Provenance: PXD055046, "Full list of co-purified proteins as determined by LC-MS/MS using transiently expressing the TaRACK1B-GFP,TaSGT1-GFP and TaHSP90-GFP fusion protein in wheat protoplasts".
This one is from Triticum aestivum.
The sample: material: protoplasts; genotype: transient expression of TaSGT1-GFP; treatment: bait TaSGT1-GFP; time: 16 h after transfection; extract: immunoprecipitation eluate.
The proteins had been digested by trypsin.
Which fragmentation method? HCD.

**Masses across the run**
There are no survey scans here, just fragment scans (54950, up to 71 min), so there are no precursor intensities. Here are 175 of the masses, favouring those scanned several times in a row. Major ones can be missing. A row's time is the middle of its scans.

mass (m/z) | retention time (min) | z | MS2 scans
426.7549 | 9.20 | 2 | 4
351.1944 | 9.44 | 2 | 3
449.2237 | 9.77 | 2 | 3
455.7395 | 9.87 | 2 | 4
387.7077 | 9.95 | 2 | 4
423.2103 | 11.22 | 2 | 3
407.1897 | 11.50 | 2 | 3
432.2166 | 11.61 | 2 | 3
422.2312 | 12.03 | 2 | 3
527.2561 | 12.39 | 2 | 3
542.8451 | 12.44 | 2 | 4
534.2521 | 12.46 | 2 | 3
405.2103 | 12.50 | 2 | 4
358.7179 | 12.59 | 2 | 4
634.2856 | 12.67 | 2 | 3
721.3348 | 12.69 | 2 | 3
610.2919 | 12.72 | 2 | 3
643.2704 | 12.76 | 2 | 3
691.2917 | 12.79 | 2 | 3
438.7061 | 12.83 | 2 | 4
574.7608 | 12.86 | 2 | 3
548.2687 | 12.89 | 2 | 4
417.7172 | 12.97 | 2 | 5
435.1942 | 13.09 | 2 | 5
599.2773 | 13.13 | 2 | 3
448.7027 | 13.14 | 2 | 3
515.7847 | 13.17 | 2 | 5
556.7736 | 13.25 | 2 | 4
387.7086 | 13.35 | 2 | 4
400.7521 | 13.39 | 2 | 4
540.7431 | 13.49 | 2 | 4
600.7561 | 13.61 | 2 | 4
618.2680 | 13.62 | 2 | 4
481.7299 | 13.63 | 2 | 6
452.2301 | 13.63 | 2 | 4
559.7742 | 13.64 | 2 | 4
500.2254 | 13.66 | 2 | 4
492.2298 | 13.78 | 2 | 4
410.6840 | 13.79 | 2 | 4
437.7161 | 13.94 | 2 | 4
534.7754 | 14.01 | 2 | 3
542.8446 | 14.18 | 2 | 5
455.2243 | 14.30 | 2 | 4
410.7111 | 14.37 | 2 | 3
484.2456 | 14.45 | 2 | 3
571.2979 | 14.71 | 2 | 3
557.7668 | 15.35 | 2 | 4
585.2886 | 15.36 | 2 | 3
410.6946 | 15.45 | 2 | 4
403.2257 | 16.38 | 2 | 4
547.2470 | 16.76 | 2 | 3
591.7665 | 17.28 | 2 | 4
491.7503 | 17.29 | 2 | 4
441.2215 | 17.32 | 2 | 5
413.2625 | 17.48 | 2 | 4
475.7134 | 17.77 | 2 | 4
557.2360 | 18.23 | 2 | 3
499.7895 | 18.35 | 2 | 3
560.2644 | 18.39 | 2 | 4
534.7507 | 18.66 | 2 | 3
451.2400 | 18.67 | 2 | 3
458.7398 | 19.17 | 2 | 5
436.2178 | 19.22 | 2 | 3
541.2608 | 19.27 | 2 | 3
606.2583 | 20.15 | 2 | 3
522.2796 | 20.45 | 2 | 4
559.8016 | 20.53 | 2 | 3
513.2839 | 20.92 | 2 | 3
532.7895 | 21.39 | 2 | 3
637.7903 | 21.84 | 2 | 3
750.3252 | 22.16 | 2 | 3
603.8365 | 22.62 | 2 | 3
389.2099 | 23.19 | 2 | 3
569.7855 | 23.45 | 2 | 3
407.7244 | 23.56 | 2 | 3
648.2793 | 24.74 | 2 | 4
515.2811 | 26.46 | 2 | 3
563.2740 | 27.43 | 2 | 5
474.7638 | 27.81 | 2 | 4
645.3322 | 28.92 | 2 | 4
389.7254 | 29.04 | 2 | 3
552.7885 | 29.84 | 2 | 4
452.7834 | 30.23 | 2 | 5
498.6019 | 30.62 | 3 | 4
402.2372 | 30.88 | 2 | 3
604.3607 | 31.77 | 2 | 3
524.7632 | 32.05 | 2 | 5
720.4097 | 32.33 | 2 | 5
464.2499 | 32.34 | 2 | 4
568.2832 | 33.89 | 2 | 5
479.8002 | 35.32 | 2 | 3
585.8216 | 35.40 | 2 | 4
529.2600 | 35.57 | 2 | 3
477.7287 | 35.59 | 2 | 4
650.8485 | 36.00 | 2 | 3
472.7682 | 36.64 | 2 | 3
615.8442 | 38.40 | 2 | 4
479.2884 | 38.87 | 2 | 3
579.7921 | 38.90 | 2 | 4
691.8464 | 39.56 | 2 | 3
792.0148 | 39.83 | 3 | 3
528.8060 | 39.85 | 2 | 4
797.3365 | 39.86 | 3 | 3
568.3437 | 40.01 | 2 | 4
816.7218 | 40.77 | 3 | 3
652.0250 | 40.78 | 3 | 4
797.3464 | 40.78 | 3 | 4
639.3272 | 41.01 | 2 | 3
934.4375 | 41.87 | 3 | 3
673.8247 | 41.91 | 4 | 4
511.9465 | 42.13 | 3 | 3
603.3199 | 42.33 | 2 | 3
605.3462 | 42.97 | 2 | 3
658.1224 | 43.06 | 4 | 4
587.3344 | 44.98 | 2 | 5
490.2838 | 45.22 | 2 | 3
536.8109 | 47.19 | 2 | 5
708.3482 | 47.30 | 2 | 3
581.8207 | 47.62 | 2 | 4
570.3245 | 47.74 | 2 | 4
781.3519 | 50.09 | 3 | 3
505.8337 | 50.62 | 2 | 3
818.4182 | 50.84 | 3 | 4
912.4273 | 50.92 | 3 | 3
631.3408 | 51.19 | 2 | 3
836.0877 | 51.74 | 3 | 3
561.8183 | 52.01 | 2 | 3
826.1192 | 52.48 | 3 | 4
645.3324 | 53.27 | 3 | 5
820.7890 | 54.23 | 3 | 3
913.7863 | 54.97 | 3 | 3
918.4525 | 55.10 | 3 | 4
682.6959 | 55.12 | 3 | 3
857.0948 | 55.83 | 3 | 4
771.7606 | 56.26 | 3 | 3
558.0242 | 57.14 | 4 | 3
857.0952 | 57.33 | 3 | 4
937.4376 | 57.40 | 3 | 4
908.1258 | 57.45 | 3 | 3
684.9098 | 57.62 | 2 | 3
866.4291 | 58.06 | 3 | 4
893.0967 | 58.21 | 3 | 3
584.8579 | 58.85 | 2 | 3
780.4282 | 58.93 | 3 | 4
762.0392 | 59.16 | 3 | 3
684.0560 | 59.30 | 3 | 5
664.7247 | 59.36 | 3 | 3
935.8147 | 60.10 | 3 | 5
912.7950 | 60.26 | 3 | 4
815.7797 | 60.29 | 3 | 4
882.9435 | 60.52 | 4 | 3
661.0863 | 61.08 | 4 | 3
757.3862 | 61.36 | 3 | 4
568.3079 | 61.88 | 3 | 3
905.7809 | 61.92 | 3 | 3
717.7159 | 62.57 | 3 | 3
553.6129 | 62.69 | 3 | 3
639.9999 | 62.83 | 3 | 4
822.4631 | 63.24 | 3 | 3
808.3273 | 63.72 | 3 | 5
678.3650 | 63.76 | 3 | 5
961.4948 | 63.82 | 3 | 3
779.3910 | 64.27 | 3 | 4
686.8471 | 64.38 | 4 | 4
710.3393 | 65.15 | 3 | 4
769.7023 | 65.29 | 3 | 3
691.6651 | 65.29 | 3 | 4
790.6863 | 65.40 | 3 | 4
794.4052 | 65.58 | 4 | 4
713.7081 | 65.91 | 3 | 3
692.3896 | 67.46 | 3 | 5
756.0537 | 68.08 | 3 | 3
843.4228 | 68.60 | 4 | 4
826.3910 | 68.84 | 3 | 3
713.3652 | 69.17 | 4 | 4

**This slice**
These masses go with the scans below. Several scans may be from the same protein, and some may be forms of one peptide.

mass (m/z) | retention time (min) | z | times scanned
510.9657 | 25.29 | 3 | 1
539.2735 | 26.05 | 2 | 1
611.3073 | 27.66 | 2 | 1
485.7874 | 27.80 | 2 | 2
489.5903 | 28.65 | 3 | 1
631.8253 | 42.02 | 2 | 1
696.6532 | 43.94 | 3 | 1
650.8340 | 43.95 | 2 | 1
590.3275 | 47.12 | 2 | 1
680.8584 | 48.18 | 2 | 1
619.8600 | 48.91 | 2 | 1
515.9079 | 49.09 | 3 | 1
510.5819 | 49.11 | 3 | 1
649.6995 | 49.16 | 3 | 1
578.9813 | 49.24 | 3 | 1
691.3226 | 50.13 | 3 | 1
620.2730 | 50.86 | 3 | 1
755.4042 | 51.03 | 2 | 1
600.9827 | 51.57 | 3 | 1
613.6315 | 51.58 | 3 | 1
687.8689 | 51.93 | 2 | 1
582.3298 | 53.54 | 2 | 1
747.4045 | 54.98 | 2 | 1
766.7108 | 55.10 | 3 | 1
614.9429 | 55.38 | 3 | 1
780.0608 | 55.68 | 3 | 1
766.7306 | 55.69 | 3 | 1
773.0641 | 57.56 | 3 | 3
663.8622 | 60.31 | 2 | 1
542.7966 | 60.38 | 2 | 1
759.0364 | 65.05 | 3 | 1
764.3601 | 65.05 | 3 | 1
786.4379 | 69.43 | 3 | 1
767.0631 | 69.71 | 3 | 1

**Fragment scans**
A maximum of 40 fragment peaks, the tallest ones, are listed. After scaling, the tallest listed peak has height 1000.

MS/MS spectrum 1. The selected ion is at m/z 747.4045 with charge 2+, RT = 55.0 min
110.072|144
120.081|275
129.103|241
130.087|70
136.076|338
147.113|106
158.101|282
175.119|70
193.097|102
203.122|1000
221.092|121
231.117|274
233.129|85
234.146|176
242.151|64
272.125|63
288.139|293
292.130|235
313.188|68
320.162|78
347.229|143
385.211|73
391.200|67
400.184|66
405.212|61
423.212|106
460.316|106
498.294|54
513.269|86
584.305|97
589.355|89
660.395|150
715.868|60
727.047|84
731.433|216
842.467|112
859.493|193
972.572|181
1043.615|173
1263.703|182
Annotated peaks: 147.113 [y1 +K]; 234.146 [y2 +S]; 347.229 [y3 +L]; 460.316 [y4 +I]; 589.355 [y5 +E]; 660.395 [y6 +A]; 731.433 [y7 +A]; 859.493 [y8 +Q]; 972.572 [y9 +L]; 1043.615 [y10 +A]; 1263.703 [y12 +GY]; 231.117 [b2 +MV]; 288.139 [b3 +G]; 129.103 [y1-H2O]; 130.087 [y1-NH3]; 842.467 [y8-NH3]; 203.122 [a2]; 193.097 [internal GY-CO]; 221.092 [internal GY]; 242.151 [internal LQ]; 272.125 [internal AAE]; 292.130 [internal GYA]; 313.188 [internal ALQ]; 320.162 [internal VGY]; 385.211 [internal AAEI]; 391.200 [internal VGYA]; 400.184 [internal QAAE]; 136.076 [imm Y]
Hits:
1. MVGYALQAAEILSK, probability 0.99

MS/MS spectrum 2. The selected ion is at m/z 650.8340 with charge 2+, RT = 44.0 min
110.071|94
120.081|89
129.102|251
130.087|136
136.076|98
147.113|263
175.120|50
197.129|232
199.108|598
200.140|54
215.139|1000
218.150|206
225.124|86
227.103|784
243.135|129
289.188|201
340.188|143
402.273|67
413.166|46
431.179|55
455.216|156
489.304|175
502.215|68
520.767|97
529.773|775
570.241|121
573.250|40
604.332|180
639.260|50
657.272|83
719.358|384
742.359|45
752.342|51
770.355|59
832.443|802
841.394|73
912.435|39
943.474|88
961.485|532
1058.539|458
Annotated peaks: 147.113 [y1 +K]; 218.150 [y2 +A]; 289.188 [y3 +A]; 402.273 [y4 +L]; 489.304 [y5 +S]; 604.332 [y6 +D]; 719.358 [y7 +D]; 832.443 [y8 +L]; 961.485 [y9 +E]; 1058.539 [y10 +P]; 529.773 [y10²⁺]; 243.135 [b2 +EL]; 340.188 [b3 +P]; 129.102 [y1-H2O]; 130.087 [y1-NH3]; 200.140 [y2-H2O]; 943.474 [y9-H2O]; 520.767 [y10-H2O²⁺]; 225.124 [b2-H2O]; 215.139 [a2]; 199.108 [internal PE-CO]; 227.103 [internal PE]; 431.179 [internal LDDS]; 455.216 [internal PELD]; 570.241 [internal PELDD]; 657.272 [internal PELDDS]
Hits:
1. ELPELDDSLAAK, probability 0.99

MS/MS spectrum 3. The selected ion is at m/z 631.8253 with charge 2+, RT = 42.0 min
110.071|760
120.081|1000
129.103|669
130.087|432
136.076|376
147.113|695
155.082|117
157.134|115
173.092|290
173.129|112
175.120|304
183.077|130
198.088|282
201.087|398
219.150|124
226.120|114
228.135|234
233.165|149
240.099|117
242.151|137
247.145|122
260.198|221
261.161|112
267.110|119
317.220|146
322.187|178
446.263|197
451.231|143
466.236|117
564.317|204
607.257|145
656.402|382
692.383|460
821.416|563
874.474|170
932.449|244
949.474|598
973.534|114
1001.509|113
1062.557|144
Annotated peaks: 322.187 [y2 +RF]; 451.231 [y3 +E]; 564.317 [y4 +L]; 821.416 [y6 +EQ]; 949.474 [y7 +Q]; 1062.557 [y8 +I]; 201.087 [b2 +EA]; 932.449 [y7-NH3]; 466.236 [y7-H2O²⁺]; 183.077 [b2-H2O]; 173.092 [a2]; 242.151 [internal IQ]; 120.081 [imm F]
Hits:
1. EAIQEQLERF, probability 0.99

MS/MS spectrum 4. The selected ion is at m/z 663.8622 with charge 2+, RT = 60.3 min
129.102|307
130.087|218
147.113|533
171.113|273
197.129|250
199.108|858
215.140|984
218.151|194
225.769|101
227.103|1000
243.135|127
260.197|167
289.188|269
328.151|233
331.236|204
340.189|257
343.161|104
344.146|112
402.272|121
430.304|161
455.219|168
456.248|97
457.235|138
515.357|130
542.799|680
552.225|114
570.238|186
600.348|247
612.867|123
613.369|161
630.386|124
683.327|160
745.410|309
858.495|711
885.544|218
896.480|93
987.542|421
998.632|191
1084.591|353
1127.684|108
Annotated peaks: 147.113 [y1 +K]; 218.151 [y2 +A]; 289.188 [y3 +A]; 402.272 [y4 +L]; 515.357 [y5 +L]; 630.386 [y6 +D]; 745.410 [y7 +D]; 858.495 [y8 +L]; 987.542 [y9 +E]; 1084.591 [y10 +P]; 542.799 [y10²⁺]; 243.135 [b2 +EL]; 340.189 [b3 +P]; 129.102 [y1-H2O]; 130.087 [y1-NH3]; 215.140 [a2]; 227.103 [internal PE]; 344.146 [internal LDD]; 570.238 [internal PELDD]; 683.327 [internal PELDDL]
Hits:
1. ELPELDDLLAAK, probability 0.99
Probably co-isolated: TPELNDILVALK [z=2] - 199.108 [b2]; 260.197 [y2]; 328.151 [b3]; 331.236 [y3]; 430.304 [y4]; 885.544 [y8]; 896.480 [b8]; 998.632 [y9]

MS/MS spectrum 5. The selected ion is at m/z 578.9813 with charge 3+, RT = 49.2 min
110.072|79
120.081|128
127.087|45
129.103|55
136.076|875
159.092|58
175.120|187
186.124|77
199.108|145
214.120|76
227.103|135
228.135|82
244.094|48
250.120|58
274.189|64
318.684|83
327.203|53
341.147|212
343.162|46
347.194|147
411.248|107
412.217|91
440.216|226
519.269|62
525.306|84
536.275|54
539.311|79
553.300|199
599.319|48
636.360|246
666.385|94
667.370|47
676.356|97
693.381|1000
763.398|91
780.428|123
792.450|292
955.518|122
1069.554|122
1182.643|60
Annotated peaks: 175.120 [y1 +R]; 274.189 [y2 +V]; 411.248 [y3 +H]; 539.311 [y4 +Q]; 636.360 [y5 +P]; 318.684 [y5²⁺]; 693.381 [y6 +G]; 347.194 [y6²⁺]; 792.450 [y7 +V]; 955.518 [y8 +Y]; 1069.554 [y9 +N]; 1182.643 [y10 +L]; 227.103 [b2 +PE]; 341.147 [b3 +N]; 440.216 [b4 +V]; 553.300 [b5 +L]; 666.385 [b6 +L]; 780.428 [b7 +N]; 676.356 [y6-NH3]; 536.275 [b5-NH3]; 763.398 [b7-NH3]; 199.108 [a2]; 412.217 [a4]; 525.306 [a5]; 186.124 [internal NV-CO]; 214.120 [internal NV]; 228.135 [internal LN]; 244.094 [internal EN]; 327.203 [internal NVL]; 343.162 [internal ENV]; 110.072 [imm H]; 136.076 [imm Y]
Hits:
1. PENVLLNYVGPQHVR, probability 0.99

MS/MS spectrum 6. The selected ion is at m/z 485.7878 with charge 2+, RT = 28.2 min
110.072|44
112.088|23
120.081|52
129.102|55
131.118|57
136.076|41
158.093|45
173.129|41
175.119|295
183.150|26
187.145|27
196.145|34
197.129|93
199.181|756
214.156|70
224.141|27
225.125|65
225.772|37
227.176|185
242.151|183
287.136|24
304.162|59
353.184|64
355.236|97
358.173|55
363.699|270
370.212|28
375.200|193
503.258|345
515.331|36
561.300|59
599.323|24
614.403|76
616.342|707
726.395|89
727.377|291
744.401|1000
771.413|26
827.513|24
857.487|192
Annotated peaks: 175.119 [y1 +R]; 304.162 [y2 +E]; 375.200 [y3 +A]; 503.258 [y4 +Q]; 616.342 [y5 +L]; 744.401 [y6 +Q]; 857.487 [y7 +L]; 227.176 [b2 +LL]; 355.236 [b3 +Q]; 158.093 [y1-NH3]; 287.136 [y2-NH3]; 358.173 [y3-NH3]; 726.395 [y6-H2O]; 727.377 [y6-NH3]; 363.699 [y6-H2O²⁺]; 199.181 [a2]; 214.156 [internal LQ-CO]; 242.151 [internal LQ]; 370.212 [internal QLQ]; 112.088 [imm R-NH3]
Hits:
1. LLQLQAER, probability 0.99

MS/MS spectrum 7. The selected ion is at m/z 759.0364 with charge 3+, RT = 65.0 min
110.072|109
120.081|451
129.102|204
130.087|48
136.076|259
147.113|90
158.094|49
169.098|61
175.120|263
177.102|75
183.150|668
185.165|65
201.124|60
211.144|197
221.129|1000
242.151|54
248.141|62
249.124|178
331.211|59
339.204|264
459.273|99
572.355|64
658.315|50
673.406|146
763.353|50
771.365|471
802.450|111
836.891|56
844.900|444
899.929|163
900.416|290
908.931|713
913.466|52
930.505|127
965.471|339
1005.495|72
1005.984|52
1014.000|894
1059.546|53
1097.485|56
Annotated peaks: 175.120 [y1 +R]; 331.211 [y3 +GV]; 459.273 [y4 +Q]; 572.355 [y5 +L]; 673.406 [y6 +T]; 802.450 [y7 +E]; 930.505 [y8 +Q]; 1059.546 [y9 +E]; 771.365 [y13²⁺]; 844.900 [y14²⁺ +F]; 908.931 [y15²⁺ +Q]; 965.471 [y16²⁺ +I]; 1014.000 [y17²⁺ +P]; 249.124 [b2 +TF]; 158.094 [y1-NH3]; 913.466 [y8-NH3]; 899.929 [y15-H2O²⁺]; 900.416 [y15-NH3²⁺]; 1005.495 [y17-NH3²⁺]; 221.129 [a2]; 183.150 [internal PI-CO]; 211.144 [internal PI]; 242.151 [internal IQ]; 339.204 [internal PIQ]; 120.081 [imm F]
Hits:
1. TFPIQFPESFEQETLQGVR with a sodium ion in place of a proton (+21.982 Da) (unlocalised), probability 0.90

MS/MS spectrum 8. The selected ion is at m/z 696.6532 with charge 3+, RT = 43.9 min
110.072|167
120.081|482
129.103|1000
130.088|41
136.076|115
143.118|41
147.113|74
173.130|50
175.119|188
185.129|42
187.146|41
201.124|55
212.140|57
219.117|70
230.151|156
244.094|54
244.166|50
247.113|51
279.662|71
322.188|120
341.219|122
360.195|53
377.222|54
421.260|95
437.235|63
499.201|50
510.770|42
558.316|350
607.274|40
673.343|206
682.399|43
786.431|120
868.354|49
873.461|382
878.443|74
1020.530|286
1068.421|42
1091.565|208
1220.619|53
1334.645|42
Annotated peaks: 175.119 [y1 +R]; 322.188 [y2 +F]; 421.260 [y3 +V]; 558.316 [y4 +H]; 279.662 [y4²⁺]; 673.343 [y5 +D]; 786.431 [y6 +L]; 873.461 [y7 +S]; 437.235 [y7²⁺]; 1020.530 [y8 +F]; 510.770 [y8²⁺]; 1091.565 [y9 +A]; 1220.619 [y10 +E]; 1334.645 [y11 +N]; 230.151 [b2 +TK]; 377.222 [b3 +F]; 607.274 [b5 +DD]; 868.354 [b7 +M(ox)N]; 499.201 [b8²⁺ +E]; 212.140 [b2-H2O]; 360.195 [b3-NH3]; 173.130 [internal SL-CO]; 201.124 [internal SL]; 244.094 [internal NE]; 110.072 [imm H]; 120.081 [imm F]
Hits:
1. TKFDDM(ox)NEAFSLDHVFR, probability 0.99

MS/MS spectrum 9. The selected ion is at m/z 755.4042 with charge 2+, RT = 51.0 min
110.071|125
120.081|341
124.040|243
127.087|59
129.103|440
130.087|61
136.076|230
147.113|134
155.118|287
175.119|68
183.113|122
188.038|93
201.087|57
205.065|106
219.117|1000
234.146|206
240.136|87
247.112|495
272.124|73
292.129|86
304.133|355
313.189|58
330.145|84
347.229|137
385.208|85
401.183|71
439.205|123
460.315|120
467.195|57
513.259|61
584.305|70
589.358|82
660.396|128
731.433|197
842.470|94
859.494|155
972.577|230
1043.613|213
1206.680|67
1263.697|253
Against scan 1, this peptide measures about 16.00 Da heavier. Recurring here: that scan's y4, y5, y6, y7, y8, y9, y10 and y12. Moved by the same mass: scan 1's b2 to 247.112, b3 to 304.133.
Annotated peaks: 147.113 [y1 +K]; 234.146 [y2 +S]; 347.229 [y3 +L]; 460.315 [y4 +I]; 589.358 [y5 +E]; 660.396 [y6 +A]; 731.433 [y7 +A]; 859.494 [y8 +Q]; 972.577 [y9 +L]; 1043.613 [y10 +A]; 1206.680 [y11 +Y]; 1263.697 [y12 +G]; 247.112 [b2 +M(ox)V]; 304.133 [b3 +G]; 467.195 [b4 +Y]; 129.103 [y1-H2O]; 130.087 [y1-NH3]; 842.470 [y8-NH3]; 183.113 [b2-CH4SO]; 240.136 [b3-CH4SO]; 219.117 [a2]; 439.205 [a4]; 201.087 [internal AE]; 272.124 [internal AAE]; 292.129 [internal GYA]; 313.189 [internal ALQ]; 385.208 [internal AAEI]; 136.076 [imm Y]
Hits:
1. M(ox)VGYALQAAEILSK, probability 0.99

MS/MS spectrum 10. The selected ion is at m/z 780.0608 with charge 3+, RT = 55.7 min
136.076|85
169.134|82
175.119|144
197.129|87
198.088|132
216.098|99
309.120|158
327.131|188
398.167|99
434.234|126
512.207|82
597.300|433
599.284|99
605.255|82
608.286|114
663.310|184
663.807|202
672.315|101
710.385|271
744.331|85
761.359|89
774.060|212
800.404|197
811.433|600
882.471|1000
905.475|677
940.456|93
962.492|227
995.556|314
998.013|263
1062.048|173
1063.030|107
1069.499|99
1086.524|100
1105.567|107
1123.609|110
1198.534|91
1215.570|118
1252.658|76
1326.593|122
Annotated peaks: 175.119 [y1 +R]; 434.234 [y4 +TGT]; 597.300 [y5 +Y]; 710.385 [y6 +I]; 811.433 [y7 +T]; 882.471 [y8 +A]; 995.556 [y9 +I]; 1123.609 [y10 +Q]; 1252.658 [y11 +E]; 800.404 [y14²⁺ +PVE(na)]; 905.475 [y16²⁺ +PL]; 962.492 [y17²⁺ +N]; 998.013 [y18²⁺ +A]; 1062.048 [y19²⁺ +Q]; 1105.567 [y20²⁺ +S]; 216.098 [b2 +QS]; 1086.524 [b10]; 1215.570 [b11 +E]; 198.088 [b2-H2O]; 327.131 [b3-NH3]; 398.167 [b4-NH3]; 512.207 [b5-NH3]; 608.286 [b6-H2O]; 1069.499 [b10-NH3]; 1198.534 [b11-NH3]; 1326.593 [b12-NH3]; 774.060 [parent-H2O³⁺]; 169.134 [internal PV-CO]; 197.129 [internal PV]; 605.255 [internal PVE(na)EQ]; 136.076 [imm Y]
Hits:
1. QSQANPLPVEEQIATIYTGTR with a sodium ion in place of a proton (+21.982 Da) (unlocalised), probability 0.90

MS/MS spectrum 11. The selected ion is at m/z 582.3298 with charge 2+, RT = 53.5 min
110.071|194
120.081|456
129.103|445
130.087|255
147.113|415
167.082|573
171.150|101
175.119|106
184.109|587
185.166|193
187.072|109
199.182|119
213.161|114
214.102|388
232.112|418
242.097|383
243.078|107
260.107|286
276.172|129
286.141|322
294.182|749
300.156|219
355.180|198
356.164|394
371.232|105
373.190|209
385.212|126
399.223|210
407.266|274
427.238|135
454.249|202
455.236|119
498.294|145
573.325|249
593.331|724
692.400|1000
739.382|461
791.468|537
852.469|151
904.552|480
Annotated peaks: 147.113 [y1 +K]; 294.182 [y2 +F]; 407.266 [y3 +I]; 593.331 [y5 +GE]; 692.400 [y6 +V]; 791.468 [y7 +V]; 904.552 [y8 +L]; 260.107 [b2 +QM]; 373.190 [b3 +L]; 129.103 [y1-H2O]; 130.087 [y1-NH3]; 276.172 [y2-H2O]; 242.097 [b2-H2O]; 243.078 [b2-NH3]; 355.180 [b3-H2O]; 356.164 [b3-NH3]; 454.249 [b4-H2O]; 455.236 [b4-NH3]; 739.382 [b7-H2O]; 852.469 [b8-H2O]; 232.112 [a2]; 573.325 [parent-H2O²⁺]; 185.166 [internal LV-CO]; 187.072 [internal GE]; 213.161 [internal LV]; 286.141 [internal VGE]; 300.156 [internal GEI]; 385.212 [internal VVGE]; 399.223 [internal VGEI]; 120.081 [imm F]
Hits:
1. QMLVVGEIFK, probability 0.99

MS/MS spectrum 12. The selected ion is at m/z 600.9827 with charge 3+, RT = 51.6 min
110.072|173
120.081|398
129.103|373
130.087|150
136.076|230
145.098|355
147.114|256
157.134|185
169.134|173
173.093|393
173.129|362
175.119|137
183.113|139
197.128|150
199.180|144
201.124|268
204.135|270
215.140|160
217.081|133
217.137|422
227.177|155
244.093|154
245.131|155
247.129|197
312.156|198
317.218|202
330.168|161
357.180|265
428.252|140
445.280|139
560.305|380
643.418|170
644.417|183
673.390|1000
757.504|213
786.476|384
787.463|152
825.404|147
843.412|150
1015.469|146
Annotated peaks: 147.114 [y1 +K]; 204.135 [y2 +G]; 317.218 [y3 +L]; 445.280 [y4 +Q]; 560.305 [y5 +D]; 673.390 [y6 +L]; 786.476 [y7 +I]; 173.093 [b2 +TA]; 1015.469 [b10]; 129.103 [y1-H2O]; 130.087 [y1-NH3]; 428.252 [y4-NH3]; 145.098 [a2]; 357.180 [internal LDQ]
Hits:
1. TAIEQATDNAILDQLGK, probability 0.99

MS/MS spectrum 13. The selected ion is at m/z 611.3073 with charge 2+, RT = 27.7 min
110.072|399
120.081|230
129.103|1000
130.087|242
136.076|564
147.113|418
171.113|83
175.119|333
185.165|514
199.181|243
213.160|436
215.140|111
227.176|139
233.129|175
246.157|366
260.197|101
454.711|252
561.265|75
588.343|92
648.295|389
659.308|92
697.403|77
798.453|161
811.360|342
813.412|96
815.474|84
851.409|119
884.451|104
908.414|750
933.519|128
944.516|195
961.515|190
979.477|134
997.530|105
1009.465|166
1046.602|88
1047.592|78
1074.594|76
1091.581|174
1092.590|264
Annotated peaks: 175.119 [y1 +R]; 246.157 [y2 +A]; 561.265 [y5 +AED]; 648.295 [y6 +S]; 811.360 [y7 +Y]; 908.414 [y8 +P]; 454.711 [y8²⁺]; 1009.465 [y9 +T]; 213.160 [b2 +VL]; 185.165 [a2]; 215.140 [internal LT]; 136.076 [imm Y]
Hits:
1. VLTPYSAEDAR, probability 0.99

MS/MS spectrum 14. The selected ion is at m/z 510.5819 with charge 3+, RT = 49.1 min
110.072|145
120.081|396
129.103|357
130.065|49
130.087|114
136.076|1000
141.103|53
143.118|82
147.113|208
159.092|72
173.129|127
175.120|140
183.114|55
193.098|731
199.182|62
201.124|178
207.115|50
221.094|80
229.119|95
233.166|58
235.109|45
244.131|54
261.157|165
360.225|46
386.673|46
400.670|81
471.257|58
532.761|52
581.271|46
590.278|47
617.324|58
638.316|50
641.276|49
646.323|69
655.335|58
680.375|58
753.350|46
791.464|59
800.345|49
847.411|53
Annotated peaks: 147.113 [y1 +K]; 261.157 [y2 +N]; 360.225 [y3 +V]; 617.324 [y5 +EQ]; 655.335 [y11²⁺]; 221.094 [b2 +GY]; 800.345 [b7]; 129.103 [y1-H2O]; 130.087 [y1-NH3]; 244.131 [y2-NH3]; 471.257 [y4-NH3]; 532.761 [y9-NH3²⁺]; 590.278 [y10-NH3²⁺]; 646.323 [y11-H2O²⁺]; 193.098 [a2]; 173.129 [internal SL-CO]; 183.114 [internal SL-H2O]; 201.124 [internal SL]; 229.119 [internal LD]; 136.076 [imm Y]
Hits:
1. GYLDSLEIEQVNK plus a sodium ion in place of a proton (+21.982 Da), site not determined, probability 0.90

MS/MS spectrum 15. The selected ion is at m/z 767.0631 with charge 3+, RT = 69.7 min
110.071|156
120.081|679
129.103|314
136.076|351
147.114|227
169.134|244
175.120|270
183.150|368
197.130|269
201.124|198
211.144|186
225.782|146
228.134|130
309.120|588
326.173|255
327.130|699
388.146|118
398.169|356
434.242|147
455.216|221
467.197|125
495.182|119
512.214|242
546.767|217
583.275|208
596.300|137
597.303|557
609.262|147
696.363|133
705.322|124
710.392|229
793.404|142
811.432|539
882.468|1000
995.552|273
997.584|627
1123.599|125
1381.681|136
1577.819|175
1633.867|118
Relative to scan 10, the neutral mass is about 38.99 Da lighter. Recurring here: scan 10's y1, y4, y5, y6, y7, y8, y9 and y10.
Annotated peaks: 175.120 [y1 +R]; 434.242 [y4 +TGT]; 597.303 [y5 +Y]; 710.392 [y6 +I]; 811.432 [y7 +T]; 882.468 [y8 +A]; 995.552 [y9 +I]; 1123.599 [y10 +Q]; 1381.681 [y12 +EE]; 1577.819 [y14 +PV]; 327.130 [b3 +(pyro)-QSQ]; 398.169 [b4 +A]; 512.214 [b5 +N]; 609.262 [b6 +P]; 309.120 [b3-H2O]; 495.182 [b5-NH3]; 705.322 [b7-NH3]; 169.134 [internal PV-CO]; 183.150 [internal PL-CO]; 197.130 [internal PV]; 211.144 [internal PL]; 326.173 [internal PVE]; 455.216 [internal PVEE]; 583.275 [internal PVEEQ]; 136.076 [imm Y]
Hits:
1. (pyro)-QSQANPLPVEEQIATIYTGTR, probability 0.90

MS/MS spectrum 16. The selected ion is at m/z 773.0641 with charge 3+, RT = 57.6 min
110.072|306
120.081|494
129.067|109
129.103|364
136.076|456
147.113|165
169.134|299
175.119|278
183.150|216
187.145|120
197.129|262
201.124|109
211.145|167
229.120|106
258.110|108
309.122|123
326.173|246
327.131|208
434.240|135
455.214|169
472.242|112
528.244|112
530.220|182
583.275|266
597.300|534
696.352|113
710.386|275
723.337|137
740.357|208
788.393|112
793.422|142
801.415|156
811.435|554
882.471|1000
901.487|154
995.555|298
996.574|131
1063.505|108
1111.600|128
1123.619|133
Against scan 15, the neutral mass is about 18.00 Da heavier. Shared peaks include that scan's y1, y4, y5, y6, y7, y8, y9 and y10. Moved by the same mass: that scan's b5 to 530.220.
Annotated peaks: 175.119 [y1 +R]; 434.240 [y4 +TGT]; 597.300 [y5 +Y]; 710.386 [y6 +I]; 811.435 [y7 +T]; 882.471 [y8 +A]; 995.555 [y9 +I]; 1123.619 [y10 +Q]; 530.220 [b5]; 740.357 [b7 +PL]; 793.422 [y7-H2O]; 327.131 [b3-NH3]; 723.337 [b7-NH3]; 169.134 [internal PV-CO]; 183.150 [internal PL-CO]; 197.129 [internal PV]; 201.124 [internal VE-CO]; 211.145 [internal PL]; 229.120 [internal VE]; 258.110 [internal EQ]; 326.173 [internal N(deam)PL]; 455.214 [internal PVEE]; 583.275 [internal PVEEQ]; 136.076 [imm Y]
Hits:
1. QSQAN(deam)PLPVEEQIATIYTGTR, probability 0.70
2. QSQ(deam)ANPLPVEEQIATIYTGTR, probability 0.20
3. Q(deam)SQANPLPVEEQIATIYTGTR, probability 0.05

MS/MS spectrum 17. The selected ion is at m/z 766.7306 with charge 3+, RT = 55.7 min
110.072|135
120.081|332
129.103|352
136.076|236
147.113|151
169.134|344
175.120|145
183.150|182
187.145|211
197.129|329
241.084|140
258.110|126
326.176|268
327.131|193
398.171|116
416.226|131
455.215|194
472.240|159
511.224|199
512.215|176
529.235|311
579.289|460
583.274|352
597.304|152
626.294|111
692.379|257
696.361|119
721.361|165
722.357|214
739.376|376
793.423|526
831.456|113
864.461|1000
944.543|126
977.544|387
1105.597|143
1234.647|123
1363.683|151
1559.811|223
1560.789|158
Annotated peaks: 175.120 [y1 +R]; 416.226 [y4 +TGT(-h2o)]; 579.289 [y5 +Y]; 692.379 [y6 +I]; 793.423 [y7 +T]; 864.461 [y8 +A]; 977.544 [y9 +I]; 1105.597 [y10 +Q]; 1234.647 [y11 +E]; 1363.683 [y12 +E]; 1559.811 [y14 +PV]; 529.235 [b5]; 626.294 [b6 +P]; 739.376 [b7 +L]; 327.131 [b3-NH3]; 398.171 [b4-NH3]; 511.224 [b5-H2O]; 512.215 [b5-NH3]; 721.361 [b7-H2O]; 722.357 [b7-NH3]; 169.134 [internal PV-CO]; 197.129 [internal PV]; 258.110 [internal EQ]; 455.215 [internal PVEE]; 583.274 [internal PVEEQ]; 696.361 [internal PVEEQI]; 136.076 [imm Y]
Hits:
1. QSQANPLPVEEQIATIYTGT(-h2o)R, probability 0.50
2. QSQANPLPVEEQIATIYT(-h2o)GTR, probability 0.40

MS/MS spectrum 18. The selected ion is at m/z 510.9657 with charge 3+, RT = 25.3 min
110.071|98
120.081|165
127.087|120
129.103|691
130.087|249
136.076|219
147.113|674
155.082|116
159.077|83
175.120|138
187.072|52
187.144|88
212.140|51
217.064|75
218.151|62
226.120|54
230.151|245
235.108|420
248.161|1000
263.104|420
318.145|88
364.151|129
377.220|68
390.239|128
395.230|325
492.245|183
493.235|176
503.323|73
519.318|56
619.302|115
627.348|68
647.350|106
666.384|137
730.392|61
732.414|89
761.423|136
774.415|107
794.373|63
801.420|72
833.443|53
Annotated peaks: 147.113 [y1 +K]; 218.151 [y2 +A]; 390.239 [y4 +TA]; 503.323 [y5 +I]; 666.384 [y6 +Y]; 129.103 [y1-H2O]; 130.087 [y1-NH3]; 136.076 [imm Y]
Hits:
1. VKKPDPSIYITAAK, probability 0.90

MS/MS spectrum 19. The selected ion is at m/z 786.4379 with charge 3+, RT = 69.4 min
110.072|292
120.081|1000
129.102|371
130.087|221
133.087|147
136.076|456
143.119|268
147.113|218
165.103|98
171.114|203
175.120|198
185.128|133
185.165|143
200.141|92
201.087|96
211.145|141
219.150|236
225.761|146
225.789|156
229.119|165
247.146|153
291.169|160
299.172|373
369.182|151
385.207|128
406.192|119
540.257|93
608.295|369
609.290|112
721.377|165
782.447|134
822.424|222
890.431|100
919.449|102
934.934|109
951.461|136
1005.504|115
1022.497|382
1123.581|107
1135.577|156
Annotated peaks: 147.113 [y1 +K]; 291.169 [y3 +GS]; 406.192 [y4 +D]; 608.295 [y6 +TT]; 721.377 [y7 +I]; 822.424 [y8 +T]; 951.461 [y9 +E]; 1022.497 [y10 +A]; 1135.577 [y11 +L]; 171.114 [b2 +GL]; 299.172 [b3 +Q]; 782.447 [b8]; 129.102 [y1-H2O]; 130.087 [y1-NH3]; 143.119 [a2]; 385.207 [internal VGDL]
Hits:
1. GLQVGDLVVLDILAETITTDGSK, probability 0.90

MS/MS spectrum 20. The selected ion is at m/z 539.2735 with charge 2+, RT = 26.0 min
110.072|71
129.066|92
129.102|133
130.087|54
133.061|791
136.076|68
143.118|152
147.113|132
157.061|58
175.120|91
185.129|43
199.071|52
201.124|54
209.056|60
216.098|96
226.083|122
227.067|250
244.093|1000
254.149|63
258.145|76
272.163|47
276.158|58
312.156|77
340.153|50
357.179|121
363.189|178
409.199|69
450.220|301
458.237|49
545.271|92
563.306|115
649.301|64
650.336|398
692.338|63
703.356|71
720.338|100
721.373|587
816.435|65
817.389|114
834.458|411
Annotated peaks: 147.113 [y1 +K]; 276.158 [y2 +E]; 363.189 [y3 +S]; 450.220 [y4 +S]; 563.306 [y5 +L]; 650.336 [y6 +S]; 721.373 [y7 +A]; 834.458 [y8 +L]; 244.093 [b2 +DQ]; 357.179 [b3 +L]; 129.102 [y1-H2O]; 130.087 [y1-NH3]; 258.145 [y2-H2O]; 226.083 [b2-H2O]; 227.067 [b2-NH3]; 340.153 [b3-NH3]; 216.098 [a2]; 185.129 [internal LA]; 201.124 [internal SL]; 254.149 [internal LAS-H2O]; 272.163 [internal LAS]
Hits:
1. DQLASLSSEK, probability 0.99

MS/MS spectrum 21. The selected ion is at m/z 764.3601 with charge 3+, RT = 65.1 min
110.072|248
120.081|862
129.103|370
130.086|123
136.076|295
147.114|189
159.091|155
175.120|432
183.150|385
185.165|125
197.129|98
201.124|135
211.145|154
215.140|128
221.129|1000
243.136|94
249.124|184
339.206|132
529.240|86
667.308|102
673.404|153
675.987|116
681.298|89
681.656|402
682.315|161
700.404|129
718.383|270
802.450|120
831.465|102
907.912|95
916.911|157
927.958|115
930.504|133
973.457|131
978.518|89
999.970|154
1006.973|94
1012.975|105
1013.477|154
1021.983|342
Annotated peaks: 175.120 [y1 +R]; 673.404 [y6]; 802.450 [y7 +E]; 930.504 [y8 +Q]; 916.911 [y15²⁺]; 973.457 [y16²⁺ +I]; 1021.983 [y17²⁺ +P]; 681.656 [y17³⁺]; 249.124 [b2 +TF]; 907.912 [y15-H2O²⁺]; 1012.975 [y17-H2O²⁺]; 1013.477 [y17-NH3²⁺]; 221.129 [a2]; 183.150 [internal PI-CO]; 197.129 [internal TL-H2O]; 211.145 [internal PI]; 215.140 [internal TL]; 339.206 [internal PIQ]; 120.081 [imm F]
Hits:
1. TFPIQFPESFEQETLQGVR with a calcium ion in place of two protons (+37.947 Da) (unlocalised), probability 0.40
2. another sequence or form, probability 0.60

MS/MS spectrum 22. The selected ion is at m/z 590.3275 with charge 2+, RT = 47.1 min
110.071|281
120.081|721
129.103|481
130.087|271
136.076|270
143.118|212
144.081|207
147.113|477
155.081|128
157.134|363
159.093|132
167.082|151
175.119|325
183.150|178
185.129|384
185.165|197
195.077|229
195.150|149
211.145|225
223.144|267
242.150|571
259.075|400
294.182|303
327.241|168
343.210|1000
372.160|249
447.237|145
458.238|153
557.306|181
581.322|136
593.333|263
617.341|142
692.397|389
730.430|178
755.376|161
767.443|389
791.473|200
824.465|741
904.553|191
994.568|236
Relative to scan 11, this peptide measures about 16.00 Da heavier. Recurring here: that scan's y1, y2, y5, y6, y7 and y8.
Annotated peaks: 147.113 [y1 +K]; 294.182 [y2 +F]; 593.333 [y5 +GEI]; 692.397 [y6 +V]; 791.473 [y7 +V]; 904.553 [y8 +L]; 129.103 [y1-H2O]; 130.087 [y1-NH3]; 259.075 [b2-NH3]; 372.160 [b3-NH3]; 755.376 [b7-H2O]; 581.322 [parent-H2O²⁺]; 120.081 [imm F]
Hits:
1. QM(ox)LVVGEIFK, probability 0.99

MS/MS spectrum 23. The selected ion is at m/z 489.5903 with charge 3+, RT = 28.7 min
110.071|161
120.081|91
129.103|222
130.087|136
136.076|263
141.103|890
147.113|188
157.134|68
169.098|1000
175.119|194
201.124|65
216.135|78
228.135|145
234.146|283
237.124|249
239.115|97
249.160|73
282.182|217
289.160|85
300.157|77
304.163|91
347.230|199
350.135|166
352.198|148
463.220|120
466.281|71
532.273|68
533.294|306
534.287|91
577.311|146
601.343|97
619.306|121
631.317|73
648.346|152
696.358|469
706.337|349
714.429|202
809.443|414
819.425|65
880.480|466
Annotated peaks: 175.119 [y1 +R]; 304.163 [y2 +E]; 532.273 [y4 +VE]; 619.306 [y5 +S]; 706.337 [y6 +S]; 819.425 [y7 +L]; 239.115 [b2 +HT]; 352.198 [b3 +L]; 577.311 [b5 +PQ]; 289.160 [b5²⁺]; 648.346 [b6 +A]; 631.317 [b6-NH3]; 110.071 [imm H]
Hits:
1. HTLPQALSSVEER, probability 0.99

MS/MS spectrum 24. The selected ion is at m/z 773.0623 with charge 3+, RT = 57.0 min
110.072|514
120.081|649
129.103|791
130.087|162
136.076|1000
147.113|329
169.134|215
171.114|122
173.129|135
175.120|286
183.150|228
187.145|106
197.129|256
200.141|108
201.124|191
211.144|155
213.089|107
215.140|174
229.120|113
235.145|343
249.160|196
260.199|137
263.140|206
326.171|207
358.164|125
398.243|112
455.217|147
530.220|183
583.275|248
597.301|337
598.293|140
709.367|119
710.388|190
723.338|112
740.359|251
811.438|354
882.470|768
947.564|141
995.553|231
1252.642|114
Against scan 15, this peptide measures about 18.00 Da heavier. Recurring here: that scan's y1, y5, y6, y7, y8 and y9. Shifted by that mass: that scan's b5 to 530.220.
Annotated peaks: 175.120 [y1 +R]; 597.301 [y5]; 710.388 [y6 +I]; 811.438 [y7 +T]; 882.470 [y8 +A]; 995.553 [y9 +I]; 1252.642 [y11 +EQ]; 530.220 [b5]; 740.359 [b7 +PL]; 723.338 [b7-NH3]; 326.171 [internal N(deam)PL]; 358.164 [internal VEE]; 455.217 [internal PVEE]; 583.275 [internal PVEEQ]; 136.076 [imm Y]
Hits:
1. QSQAN(deam)PLPVEEQIATIYTGTR, probability 0.65
2. QSQ(deam)ANPLPVEEQIATIYTGTR, probability 0.20
3. another sequence or form, probability 0.15

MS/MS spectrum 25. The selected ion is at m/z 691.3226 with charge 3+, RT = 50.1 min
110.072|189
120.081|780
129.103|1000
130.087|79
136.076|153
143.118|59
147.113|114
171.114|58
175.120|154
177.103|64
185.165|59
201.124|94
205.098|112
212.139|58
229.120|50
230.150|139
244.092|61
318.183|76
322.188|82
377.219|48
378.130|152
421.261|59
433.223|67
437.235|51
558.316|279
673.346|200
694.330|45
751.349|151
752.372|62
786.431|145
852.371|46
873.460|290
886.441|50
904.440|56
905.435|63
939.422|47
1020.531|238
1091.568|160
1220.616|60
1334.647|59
Relative to scan 8, this peptide measures about 15.99 Da lighter. Recurring here: that scan's y5, y6, y7, y7²⁺, y8, y9, y10 and y11. Shifted by that mass: that scan's b7 to 852.371.
Annotated peaks: 175.120 [y1 +R]; 322.188 [y2 +F]; 421.261 [y3 +V]; 558.316 [y4 +H]; 673.346 [y5 +D]; 786.431 [y6 +L]; 873.460 [y7 +S]; 437.235 [y7²⁺]; 1020.531 [y8 +F]; 1091.568 [y9 +A]; 1220.616 [y10 +E]; 1334.647 [y11 +N]; 230.150 [b2 +TK]; 377.219 [b3 +F]; 852.371 [b7]; 212.139 [b2-H2O]; 201.124 [internal SL]; 229.120 [internal LD]; 244.092 [internal NE]; 378.130 [internal FDD]; 110.072 [imm H]; 120.081 [imm F]
Hits:
1. TKFDDMNEAFSLDHVFR, probability 0.99

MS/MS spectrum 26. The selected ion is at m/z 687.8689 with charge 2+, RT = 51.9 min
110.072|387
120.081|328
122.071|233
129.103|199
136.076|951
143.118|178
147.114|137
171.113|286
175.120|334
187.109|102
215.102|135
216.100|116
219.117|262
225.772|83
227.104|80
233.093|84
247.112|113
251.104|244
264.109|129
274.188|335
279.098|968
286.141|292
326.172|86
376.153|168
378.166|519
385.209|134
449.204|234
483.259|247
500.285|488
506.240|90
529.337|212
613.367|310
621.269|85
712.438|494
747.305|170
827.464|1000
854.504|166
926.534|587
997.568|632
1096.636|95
Annotated peaks: 175.120 [y1 +R]; 274.188 [y2 +V]; 500.285 [y4 +PE]; 613.367 [y5 +I]; 712.438 [y6 +V]; 827.464 [y7 +D]; 926.534 [y8 +V]; 997.568 [y9 +A]; 1096.636 [y10 +V]; 279.098 [b2 +YD]; 378.166 [b3 +V]; 449.204 [b4 +A]; 483.259 [y4-NH3]; 251.104 [a2]; 143.118 [internal VA-CO]; 171.113 [internal VA]; 187.109 [internal DV-CO]; 215.102 [internal DV]; 227.104 [internal PE]; 286.141 [internal DVA]; 326.172 [internal PEV]; 385.209 [internal DVAV]; 136.076 [imm Y]
Hits:
1. YDVAVDVIPEVR, probability 0.99

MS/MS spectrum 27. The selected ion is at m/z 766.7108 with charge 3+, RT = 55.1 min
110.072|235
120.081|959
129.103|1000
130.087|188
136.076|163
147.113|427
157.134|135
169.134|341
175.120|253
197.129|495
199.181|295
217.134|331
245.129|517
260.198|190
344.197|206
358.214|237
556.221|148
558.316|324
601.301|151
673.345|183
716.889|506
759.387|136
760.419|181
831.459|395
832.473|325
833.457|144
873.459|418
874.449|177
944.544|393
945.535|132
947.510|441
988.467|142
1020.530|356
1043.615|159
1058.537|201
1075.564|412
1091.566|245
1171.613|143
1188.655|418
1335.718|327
Relative to scan 25, the neutral mass is about 226.16 Da heavier. The peaks in common include that scan's y1, y4, y5, y7, y8 and y9.
Annotated peaks: 175.120 [y1 +R]; 558.316 [y4 +HVF]; 673.345 [y5 +D]; 873.459 [y7 +SL]; 1020.530 [y8 +F]; 1091.566 [y9 +A]; 199.181 [a2]; 110.072 [imm H]; 120.081 [imm F]
Hits:
1. ILTKFDDMNEAFSLDHVFR, probability 0.90
Probably co-isolated: VPFLQDSATAELLK [z=2] - 147.113 [y1]; 197.129 [b2]; 260.198 [y2]; 344.197 [b3]; 947.510 [y9]; 1075.564 [y10]; 1188.655 [y11]; 1335.718 [y12]

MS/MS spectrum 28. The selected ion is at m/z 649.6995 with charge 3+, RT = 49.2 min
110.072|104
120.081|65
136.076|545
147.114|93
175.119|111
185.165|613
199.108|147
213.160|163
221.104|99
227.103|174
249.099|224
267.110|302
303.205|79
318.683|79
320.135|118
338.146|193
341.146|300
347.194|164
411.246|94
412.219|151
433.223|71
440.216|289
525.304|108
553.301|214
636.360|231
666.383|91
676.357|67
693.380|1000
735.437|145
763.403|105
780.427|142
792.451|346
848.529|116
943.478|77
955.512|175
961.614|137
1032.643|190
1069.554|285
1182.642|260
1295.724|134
Compared with scan 5, this peptide measures about 212.15 Da heavier. Recurring here: scan 5's y5, y5²⁺, y6, y6²⁺, y7, y8, y9 and y10. Shifted by that mass: scan 5's b3 to 553.301 (b5 here).
Annotated peaks: 175.119 [y1 +R]; 411.246 [y3 +HV]; 636.360 [y5 +PQ]; 318.683 [y5²⁺]; 693.380 [y6 +G]; 347.194 [y6²⁺]; 792.451 [y7 +V]; 955.512 [y8 +Y]; 1069.554 [y9 +N]; 1182.642 [y10 +L]; 1295.724 [y11 +L]; 213.160 [b2 +IV]; 553.301 [b5 +PEN]; 676.357 [y6-NH3]; 185.165 [a2]; 525.304 [a5]; 199.108 [internal PE-CO]; 227.103 [internal PE]; 341.146 [internal PEN]; 440.216 [internal VPEN]; 666.383 [internal PENVLL]; 110.072 [imm H]; 136.076 [imm Y]
Hits:
1. IVPENVLLNYVGPQHVR, probability 0.99
Probably co-isolated: EHALLAFTLGVK [z=2] - 147.114 [y1]; 267.110 [b2]; 303.205 [y3]; 338.146 [b3]; 735.437 [y7]; 848.529 [y8]; 961.614 [y9]; 1032.643 [y10]

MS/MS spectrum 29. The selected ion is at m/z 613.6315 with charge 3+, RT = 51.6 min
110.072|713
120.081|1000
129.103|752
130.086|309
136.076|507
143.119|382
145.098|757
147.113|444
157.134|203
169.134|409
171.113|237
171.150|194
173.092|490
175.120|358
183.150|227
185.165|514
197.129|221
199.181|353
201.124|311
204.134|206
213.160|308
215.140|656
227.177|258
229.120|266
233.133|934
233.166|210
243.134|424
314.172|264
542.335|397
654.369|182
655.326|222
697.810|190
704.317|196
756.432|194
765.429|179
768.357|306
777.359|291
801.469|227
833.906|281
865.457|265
Annotated peaks: 147.113 [y1 +K]; 204.134 [y2 +G]; 777.359 [y14²⁺]; 833.906 [y15²⁺ +I]; 173.092 [b2 +TA]; 129.103 [y1-H2O]; 130.086 [y1-NH3]; 768.357 [y14-H2O²⁺]; 145.098 [a2]; 314.172 [internal AIE]
Hits:
1. TAIEQATDNAILDQLGK and a calcium ion in place of two protons (+37.947 Da), position not fixed by the fragments, probability 0.40
2. another sequence or form, probability 0.60

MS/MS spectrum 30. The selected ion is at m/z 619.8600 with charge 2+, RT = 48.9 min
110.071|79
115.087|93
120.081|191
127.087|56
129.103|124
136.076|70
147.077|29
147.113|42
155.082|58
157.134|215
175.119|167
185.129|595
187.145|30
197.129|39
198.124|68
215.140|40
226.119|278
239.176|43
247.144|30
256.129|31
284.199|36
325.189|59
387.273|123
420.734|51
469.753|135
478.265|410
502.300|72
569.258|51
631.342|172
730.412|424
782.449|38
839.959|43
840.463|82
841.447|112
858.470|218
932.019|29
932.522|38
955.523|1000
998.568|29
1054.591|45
Annotated peaks: 175.119 [y1 +R]; 387.273 [y3 +IV]; 502.300 [y4 +D]; 631.342 [y5 +E]; 730.412 [y6 +V]; 858.470 [y7 +Q]; 955.523 [y8 +P]; 478.265 [y8²⁺]; 1054.591 [y9 +V]; 185.129 [b2 +LA]; 284.199 [b3 +V]; 840.463 [y7-H2O]; 841.447 [y7-NH3]; 420.734 [y7-H2O²⁺]; 469.753 [y8-NH3²⁺]; 157.134 [a2]; 197.129 [internal VP]; 198.124 [internal PQ-CO]; 226.119 [internal PQ]; 325.189 [internal VPQ]; 569.258 [internal PQVED]
Hits:
1. LAVPQVEDIVR, probability 0.99

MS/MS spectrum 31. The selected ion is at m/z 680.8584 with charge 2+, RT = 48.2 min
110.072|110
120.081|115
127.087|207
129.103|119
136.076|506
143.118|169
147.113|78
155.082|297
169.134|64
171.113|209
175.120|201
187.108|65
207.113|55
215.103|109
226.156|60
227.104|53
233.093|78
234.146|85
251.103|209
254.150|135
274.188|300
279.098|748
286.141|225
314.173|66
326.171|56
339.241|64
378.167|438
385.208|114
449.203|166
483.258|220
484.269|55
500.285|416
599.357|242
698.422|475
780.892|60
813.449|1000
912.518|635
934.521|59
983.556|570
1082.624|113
Annotated peaks: 175.120 [y1 +R]; 274.188 [y2 +V]; 500.285 [y4 +PE]; 599.357 [y5 +V]; 698.422 [y6 +V]; 813.449 [y7 +D]; 912.518 [y8 +V]; 983.556 [y9 +A]; 1082.624 [y10 +V]; 279.098 [b2 +YD]; 378.167 [b3 +V]; 449.203 [b4 +A]; 483.258 [y4-NH3]; 251.103 [a2]; 143.118 [internal VA-CO]; 171.113 [internal VA]; 187.108 [internal DV-CO]; 215.103 [internal DV]; 227.104 [internal PE]; 286.141 [internal DVA]; 314.173 [internal VDV]; 326.171 [internal VPE]; 385.208 [internal DVAV]; 136.076 [imm Y]
Hits:
1. YDVAVDVVPEVR, probability 0.99

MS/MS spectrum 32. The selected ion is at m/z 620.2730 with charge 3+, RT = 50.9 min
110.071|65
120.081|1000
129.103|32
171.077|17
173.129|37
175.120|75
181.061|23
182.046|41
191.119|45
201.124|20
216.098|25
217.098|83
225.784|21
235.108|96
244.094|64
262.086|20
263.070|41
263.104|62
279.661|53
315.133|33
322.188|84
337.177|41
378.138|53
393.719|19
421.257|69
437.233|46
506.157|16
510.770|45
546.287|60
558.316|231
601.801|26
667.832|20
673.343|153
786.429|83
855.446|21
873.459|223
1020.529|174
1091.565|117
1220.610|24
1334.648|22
Against scan 8, this peptide measures about 229.14 Da lighter. The peaks in common include scan 8's y6, y7, y7²⁺, y8, y8²⁺, y9, y10 and y11.
Annotated peaks: 175.120 [y1 +R]; 322.188 [y2 +F]; 421.257 [y3 +V]; 558.316 [y4 +H]; 279.661 [y4²⁺]; 673.343 [y5 +D]; 337.177 [y5²⁺]; 786.429 [y6 +L]; 393.719 [y6²⁺]; 873.459 [y7 +S]; 437.233 [y7²⁺]; 1020.529 [y8 +F]; 510.770 [y8²⁺]; 1091.565 [y9 +A]; 546.287 [y9²⁺]; 1220.610 [y10 +E]; 1334.648 [y11 +N]; 667.832 [y11²⁺]; 263.104 [b2 +FD]; 855.446 [y7-H2O]; 601.801 [y10-H2O²⁺]; 235.108 [a2]; 173.129 [internal SL-CO]; 201.124 [internal SL]; 216.098 [internal NE-CO]; 244.094 [internal NE]; 262.086 [internal M(ox)N]; 263.070 [internal DM(ox)]; 315.133 [internal NEA]; 506.157 [internal DM(ox)NE]; 110.071 [imm H]; 120.081 [imm F]
Hits:
1. FDDM(ox)NEAFSLDHVFR, probability 0.99

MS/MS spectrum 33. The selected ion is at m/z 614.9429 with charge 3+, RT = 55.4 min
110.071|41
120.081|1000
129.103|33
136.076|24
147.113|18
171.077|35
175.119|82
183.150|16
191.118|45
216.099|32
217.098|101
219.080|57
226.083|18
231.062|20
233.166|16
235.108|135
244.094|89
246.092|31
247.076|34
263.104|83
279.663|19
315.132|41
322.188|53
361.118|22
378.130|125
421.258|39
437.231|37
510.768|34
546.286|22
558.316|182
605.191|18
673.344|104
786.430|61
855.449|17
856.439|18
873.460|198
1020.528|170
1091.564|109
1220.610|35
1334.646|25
Compared with scan 32, this peptide measures about 15.99 Da lighter. The peaks in common include that scan's y7, y7²⁺, y8, y8²⁺, y9, y9²⁺, y10 and y11.
Annotated peaks: 175.119 [y1 +R]; 322.188 [y2 +F]; 421.258 [y3 +V]; 558.316 [y4 +H]; 279.663 [y4²⁺]; 673.344 [y5 +D]; 786.430 [y6 +L]; 873.460 [y7 +S]; 437.231 [y7²⁺]; 1020.528 [y8 +F]; 510.768 [y8²⁺]; 1091.564 [y9 +A]; 546.286 [y9²⁺]; 1220.610 [y10 +E]; 1334.646 [y11 +N]; 263.104 [b2 +FD]; 378.130 [b3 +D]; 855.449 [y7-H2O]; 856.439 [y7-NH3]; 235.108 [a2]; 216.099 [internal NE-CO]; 219.080 [internal DM-CO]; 226.083 [internal NE-H2O]; 231.062 [internal DD]; 244.094 [internal NE]; 246.092 [internal MN]; 247.076 [internal DM]; 315.132 [internal NEA]; 361.118 [internal DMN]; 110.071 [imm H]; 120.081 [imm F]
Hits:
1. FDDMNEAFSLDHVFR, probability 0.99

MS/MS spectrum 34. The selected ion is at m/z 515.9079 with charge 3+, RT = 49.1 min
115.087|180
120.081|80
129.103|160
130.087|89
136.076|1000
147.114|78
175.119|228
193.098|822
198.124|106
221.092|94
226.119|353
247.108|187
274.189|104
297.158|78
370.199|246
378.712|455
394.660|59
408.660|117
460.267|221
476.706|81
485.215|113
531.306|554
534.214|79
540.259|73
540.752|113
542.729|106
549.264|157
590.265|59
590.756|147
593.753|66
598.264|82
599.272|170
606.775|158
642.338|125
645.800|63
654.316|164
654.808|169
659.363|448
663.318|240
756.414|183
Annotated peaks: 147.114 [y1 +K]; 549.264 [y9²⁺]; 606.775 [y10²⁺ +D]; 663.318 [y11²⁺ +L]; 221.092 [b2 +GY]; 129.103 [y1-H2O]; 130.087 [y1-NH3]; 540.259 [y9-H2O²⁺]; 540.752 [y9-NH3²⁺]; 598.264 [y10-NH3²⁺]; 654.316 [y11-H2O²⁺]; 654.808 [y11-NH3²⁺]; 193.098 [a2]; 136.076 [imm Y]
Hits:
1. GYLDSLEIEQVNK with a calcium ion in place of two protons (+37.947 Da) (unlocalised), probability 0.40
2. another sequence or form, probability 0.60

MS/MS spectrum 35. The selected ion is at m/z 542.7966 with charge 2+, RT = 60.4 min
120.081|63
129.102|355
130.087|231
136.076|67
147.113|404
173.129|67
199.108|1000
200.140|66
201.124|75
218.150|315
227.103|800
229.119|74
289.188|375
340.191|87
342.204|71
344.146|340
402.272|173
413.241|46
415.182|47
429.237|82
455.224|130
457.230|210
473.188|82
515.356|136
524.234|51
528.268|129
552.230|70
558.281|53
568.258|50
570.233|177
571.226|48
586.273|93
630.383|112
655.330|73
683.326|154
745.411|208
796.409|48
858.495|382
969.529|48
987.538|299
Against scan 4, this peptide measures about 242.13 Da lighter. Recurring here: that scan's y2, y3, y4, y5, y6, y7, y8 and y9.
Annotated peaks: 147.113 [y1 +K]; 218.150 [y2 +A]; 289.188 [y3 +A]; 402.272 [y4 +L]; 515.356 [y5 +L]; 630.383 [y6 +D]; 745.411 [y7 +D]; 858.495 [y8 +L]; 987.538 [y9 +E]; 227.103 [b2 +PE]; 340.191 [b3 +L]; 683.326 [b6 +DDL]; 796.409 [b7 +L]; 129.102 [y1-H2O]; 130.087 [y1-NH3]; 200.140 [y2-H2O]; 201.124 [y2-NH3]; 969.529 [y9-H2O]; 552.230 [b5-H2O]; 199.108 [a2]; 655.330 [a6]; 229.119 [internal LD]; 342.204 [internal DLL]; 344.146 [internal LDD]; 413.241 [internal DLLA]; 457.230 [internal LDDL]; 473.188 [internal ELDD]
Hits:
1. PELDDLLAAK, probability 0.99

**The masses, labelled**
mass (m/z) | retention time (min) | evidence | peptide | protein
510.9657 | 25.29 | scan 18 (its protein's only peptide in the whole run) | VKKPDPSIYITAAK | Haloacid dehalogenase-like hydrolase (A0A9R1EGA6) (rests on one peptide)
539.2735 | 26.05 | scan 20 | DQLASLSSEK | peptidylprolyl isomerase (A0A3B6RH17)
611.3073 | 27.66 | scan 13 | VLTPYSAEDAR | a variant or close relative of Pyruvate dehydrogenase E1 component subunit beta (A0A3B6KJM3)
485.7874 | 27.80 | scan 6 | LLQLQAER | peptidylprolyl isomerase (A0A3B6RH17)
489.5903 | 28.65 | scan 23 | HTLPQALSSVEER | peptidylprolyl isomerase (A0A3B6RH17)
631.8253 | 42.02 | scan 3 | EAIQEQLERF | atpA
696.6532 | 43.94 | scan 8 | TKFDDM(ox)NEAFSLDHVFR | peptidylprolyl isomerase (A0A3B6RH17)
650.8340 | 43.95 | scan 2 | ELPELDDSLAAK | a variant or close relative of peptidylprolyl isomerase (A0A3B6RH17)
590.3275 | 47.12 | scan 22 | QM(ox)LVVGEIFK | peptidylprolyl isomerase (A0A3B6RH17)
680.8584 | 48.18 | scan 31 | YDVAVDVVPEVR | peptidylprolyl isomerase (A0A3B6RH17)
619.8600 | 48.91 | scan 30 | LAVPQVEDIVR | a variant or close relative of Pyruvate dehydrogenase E1 component subunit beta (A0A3B6KJM3)
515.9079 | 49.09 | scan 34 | GYLDSLEIEQVNK with a calcium ion in place of two protons (+37.947 Da); the site is not settled (only a guess) | atpA, if the peptide is right
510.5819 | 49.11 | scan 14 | GYLDSLEIEQVNK plus a sodium ion in place of a proton (+21.982 Da), site not determined | atpA
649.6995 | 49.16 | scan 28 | IVPENVLLNYVGPQHVR | peptidylprolyl isomerase (A0A3B6RH17)
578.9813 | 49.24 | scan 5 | PENVLLNYVGPQHVR | peptidylprolyl isomerase (A0A3B6RH17)
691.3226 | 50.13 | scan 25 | TKFDDMNEAFSLDHVFR | peptidylprolyl isomerase (A0A3B6RH17)
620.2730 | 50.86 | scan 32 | FDDM(ox)NEAFSLDHVFR | peptidylprolyl isomerase (A0A3B6RH17)
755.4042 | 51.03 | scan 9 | M(ox)VGYALQAAEILSK | Pyruvate dehydrogenase E1 component subunit beta (A0A3B6KJM3)
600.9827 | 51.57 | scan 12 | TAIEQATDNAILDQLGK | peptidylprolyl isomerase (A0A3B6RH17)
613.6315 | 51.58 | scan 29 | TAIEQATDNAILDQLGK with a calcium ion in place of two protons (+37.947 Da) (unlocalised) (only a guess) | peptidylprolyl isomerase (A0A3B6RH17), if the peptide is right
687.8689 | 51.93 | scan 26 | YDVAVDVIPEVR | a variant or close relative of peptidylprolyl isomerase (A0A3B6RH17)
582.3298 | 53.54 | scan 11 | QMLVVGEIFK | peptidylprolyl isomerase (A0A3B6RH17)
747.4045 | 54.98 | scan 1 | MVGYALQAAEILSK | Pyruvate dehydrogenase E1 component subunit beta (A0A3B6KJM3)
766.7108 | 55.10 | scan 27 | ILTKFDDMNEAFSLDHVFR | peptidylprolyl isomerase (A0A3B6RH17)
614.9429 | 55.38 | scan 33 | FDDMNEAFSLDHVFR | peptidylprolyl isomerase (A0A3B6RH17)
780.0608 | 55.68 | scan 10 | QSQANPLPVEEQIATIYTGTR + a sodium ion in place of a proton (+21.982 Da) (site open) | atpA
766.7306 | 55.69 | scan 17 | QSQANPLPVEEQIATIYTGT(-h2o)R (site uncertain) | atpA
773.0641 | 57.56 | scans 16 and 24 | QSQAN(deam)PLPVEEQIATIYTGTR (site uncertain) | atpA
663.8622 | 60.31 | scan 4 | ELPELDDLLAAK | peptidylprolyl isomerase (A0A3B6RH17)
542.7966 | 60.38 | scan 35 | PELDDLLAAK | peptidylprolyl isomerase (A0A3B6RH17)
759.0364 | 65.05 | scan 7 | TFPIQFPESFEQETLQGVR with a sodium ion in place of a proton (+21.982 Da) (unlocalised) | peptidylprolyl isomerase (A0A3B6RH17)
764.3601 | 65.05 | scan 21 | TFPIQFPESFEQETLQGVR with a calcium ion in place of two protons (+37.947 Da); the site is not settled (only a guess) | peptidylprolyl isomerase (A0A3B6RH17), if the peptide is right
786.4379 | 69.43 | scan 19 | GLQVGDLVVLDILAETITTDGSK | peptidylprolyl isomerase (A0A3B6RH17)
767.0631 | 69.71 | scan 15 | (pyro)-QSQANPLPVEEQIATIYTGTR | atpA

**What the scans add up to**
- Scans 1, 9, 13 and 30: 3 peptides of Pyruvate dehydrogenase E1 component subunit beta (LOC123104335, A0A3B6KJM3) or of its close relatives.
- Scans 2, 4, 5, 6, 7, 8, 11, 12, 19, 20, 22, 23, 25, 26, 27, 28, 31, 32, 33 and 35: 17 peptides of peptidylprolyl isomerase (LOC123150488, A0A3B6RH17) or of its close relatives. Scans 21 and 29 may belong here too.
- Scans 3, 10, 14, 15, 16, 17 and 24: 3 peptides of ATP synthase subunit alpha, chloroplastic (atpA, P12112). These scans cover residues 423-456 and 492-501 of its 504 residues. Scan 34 may belong here too.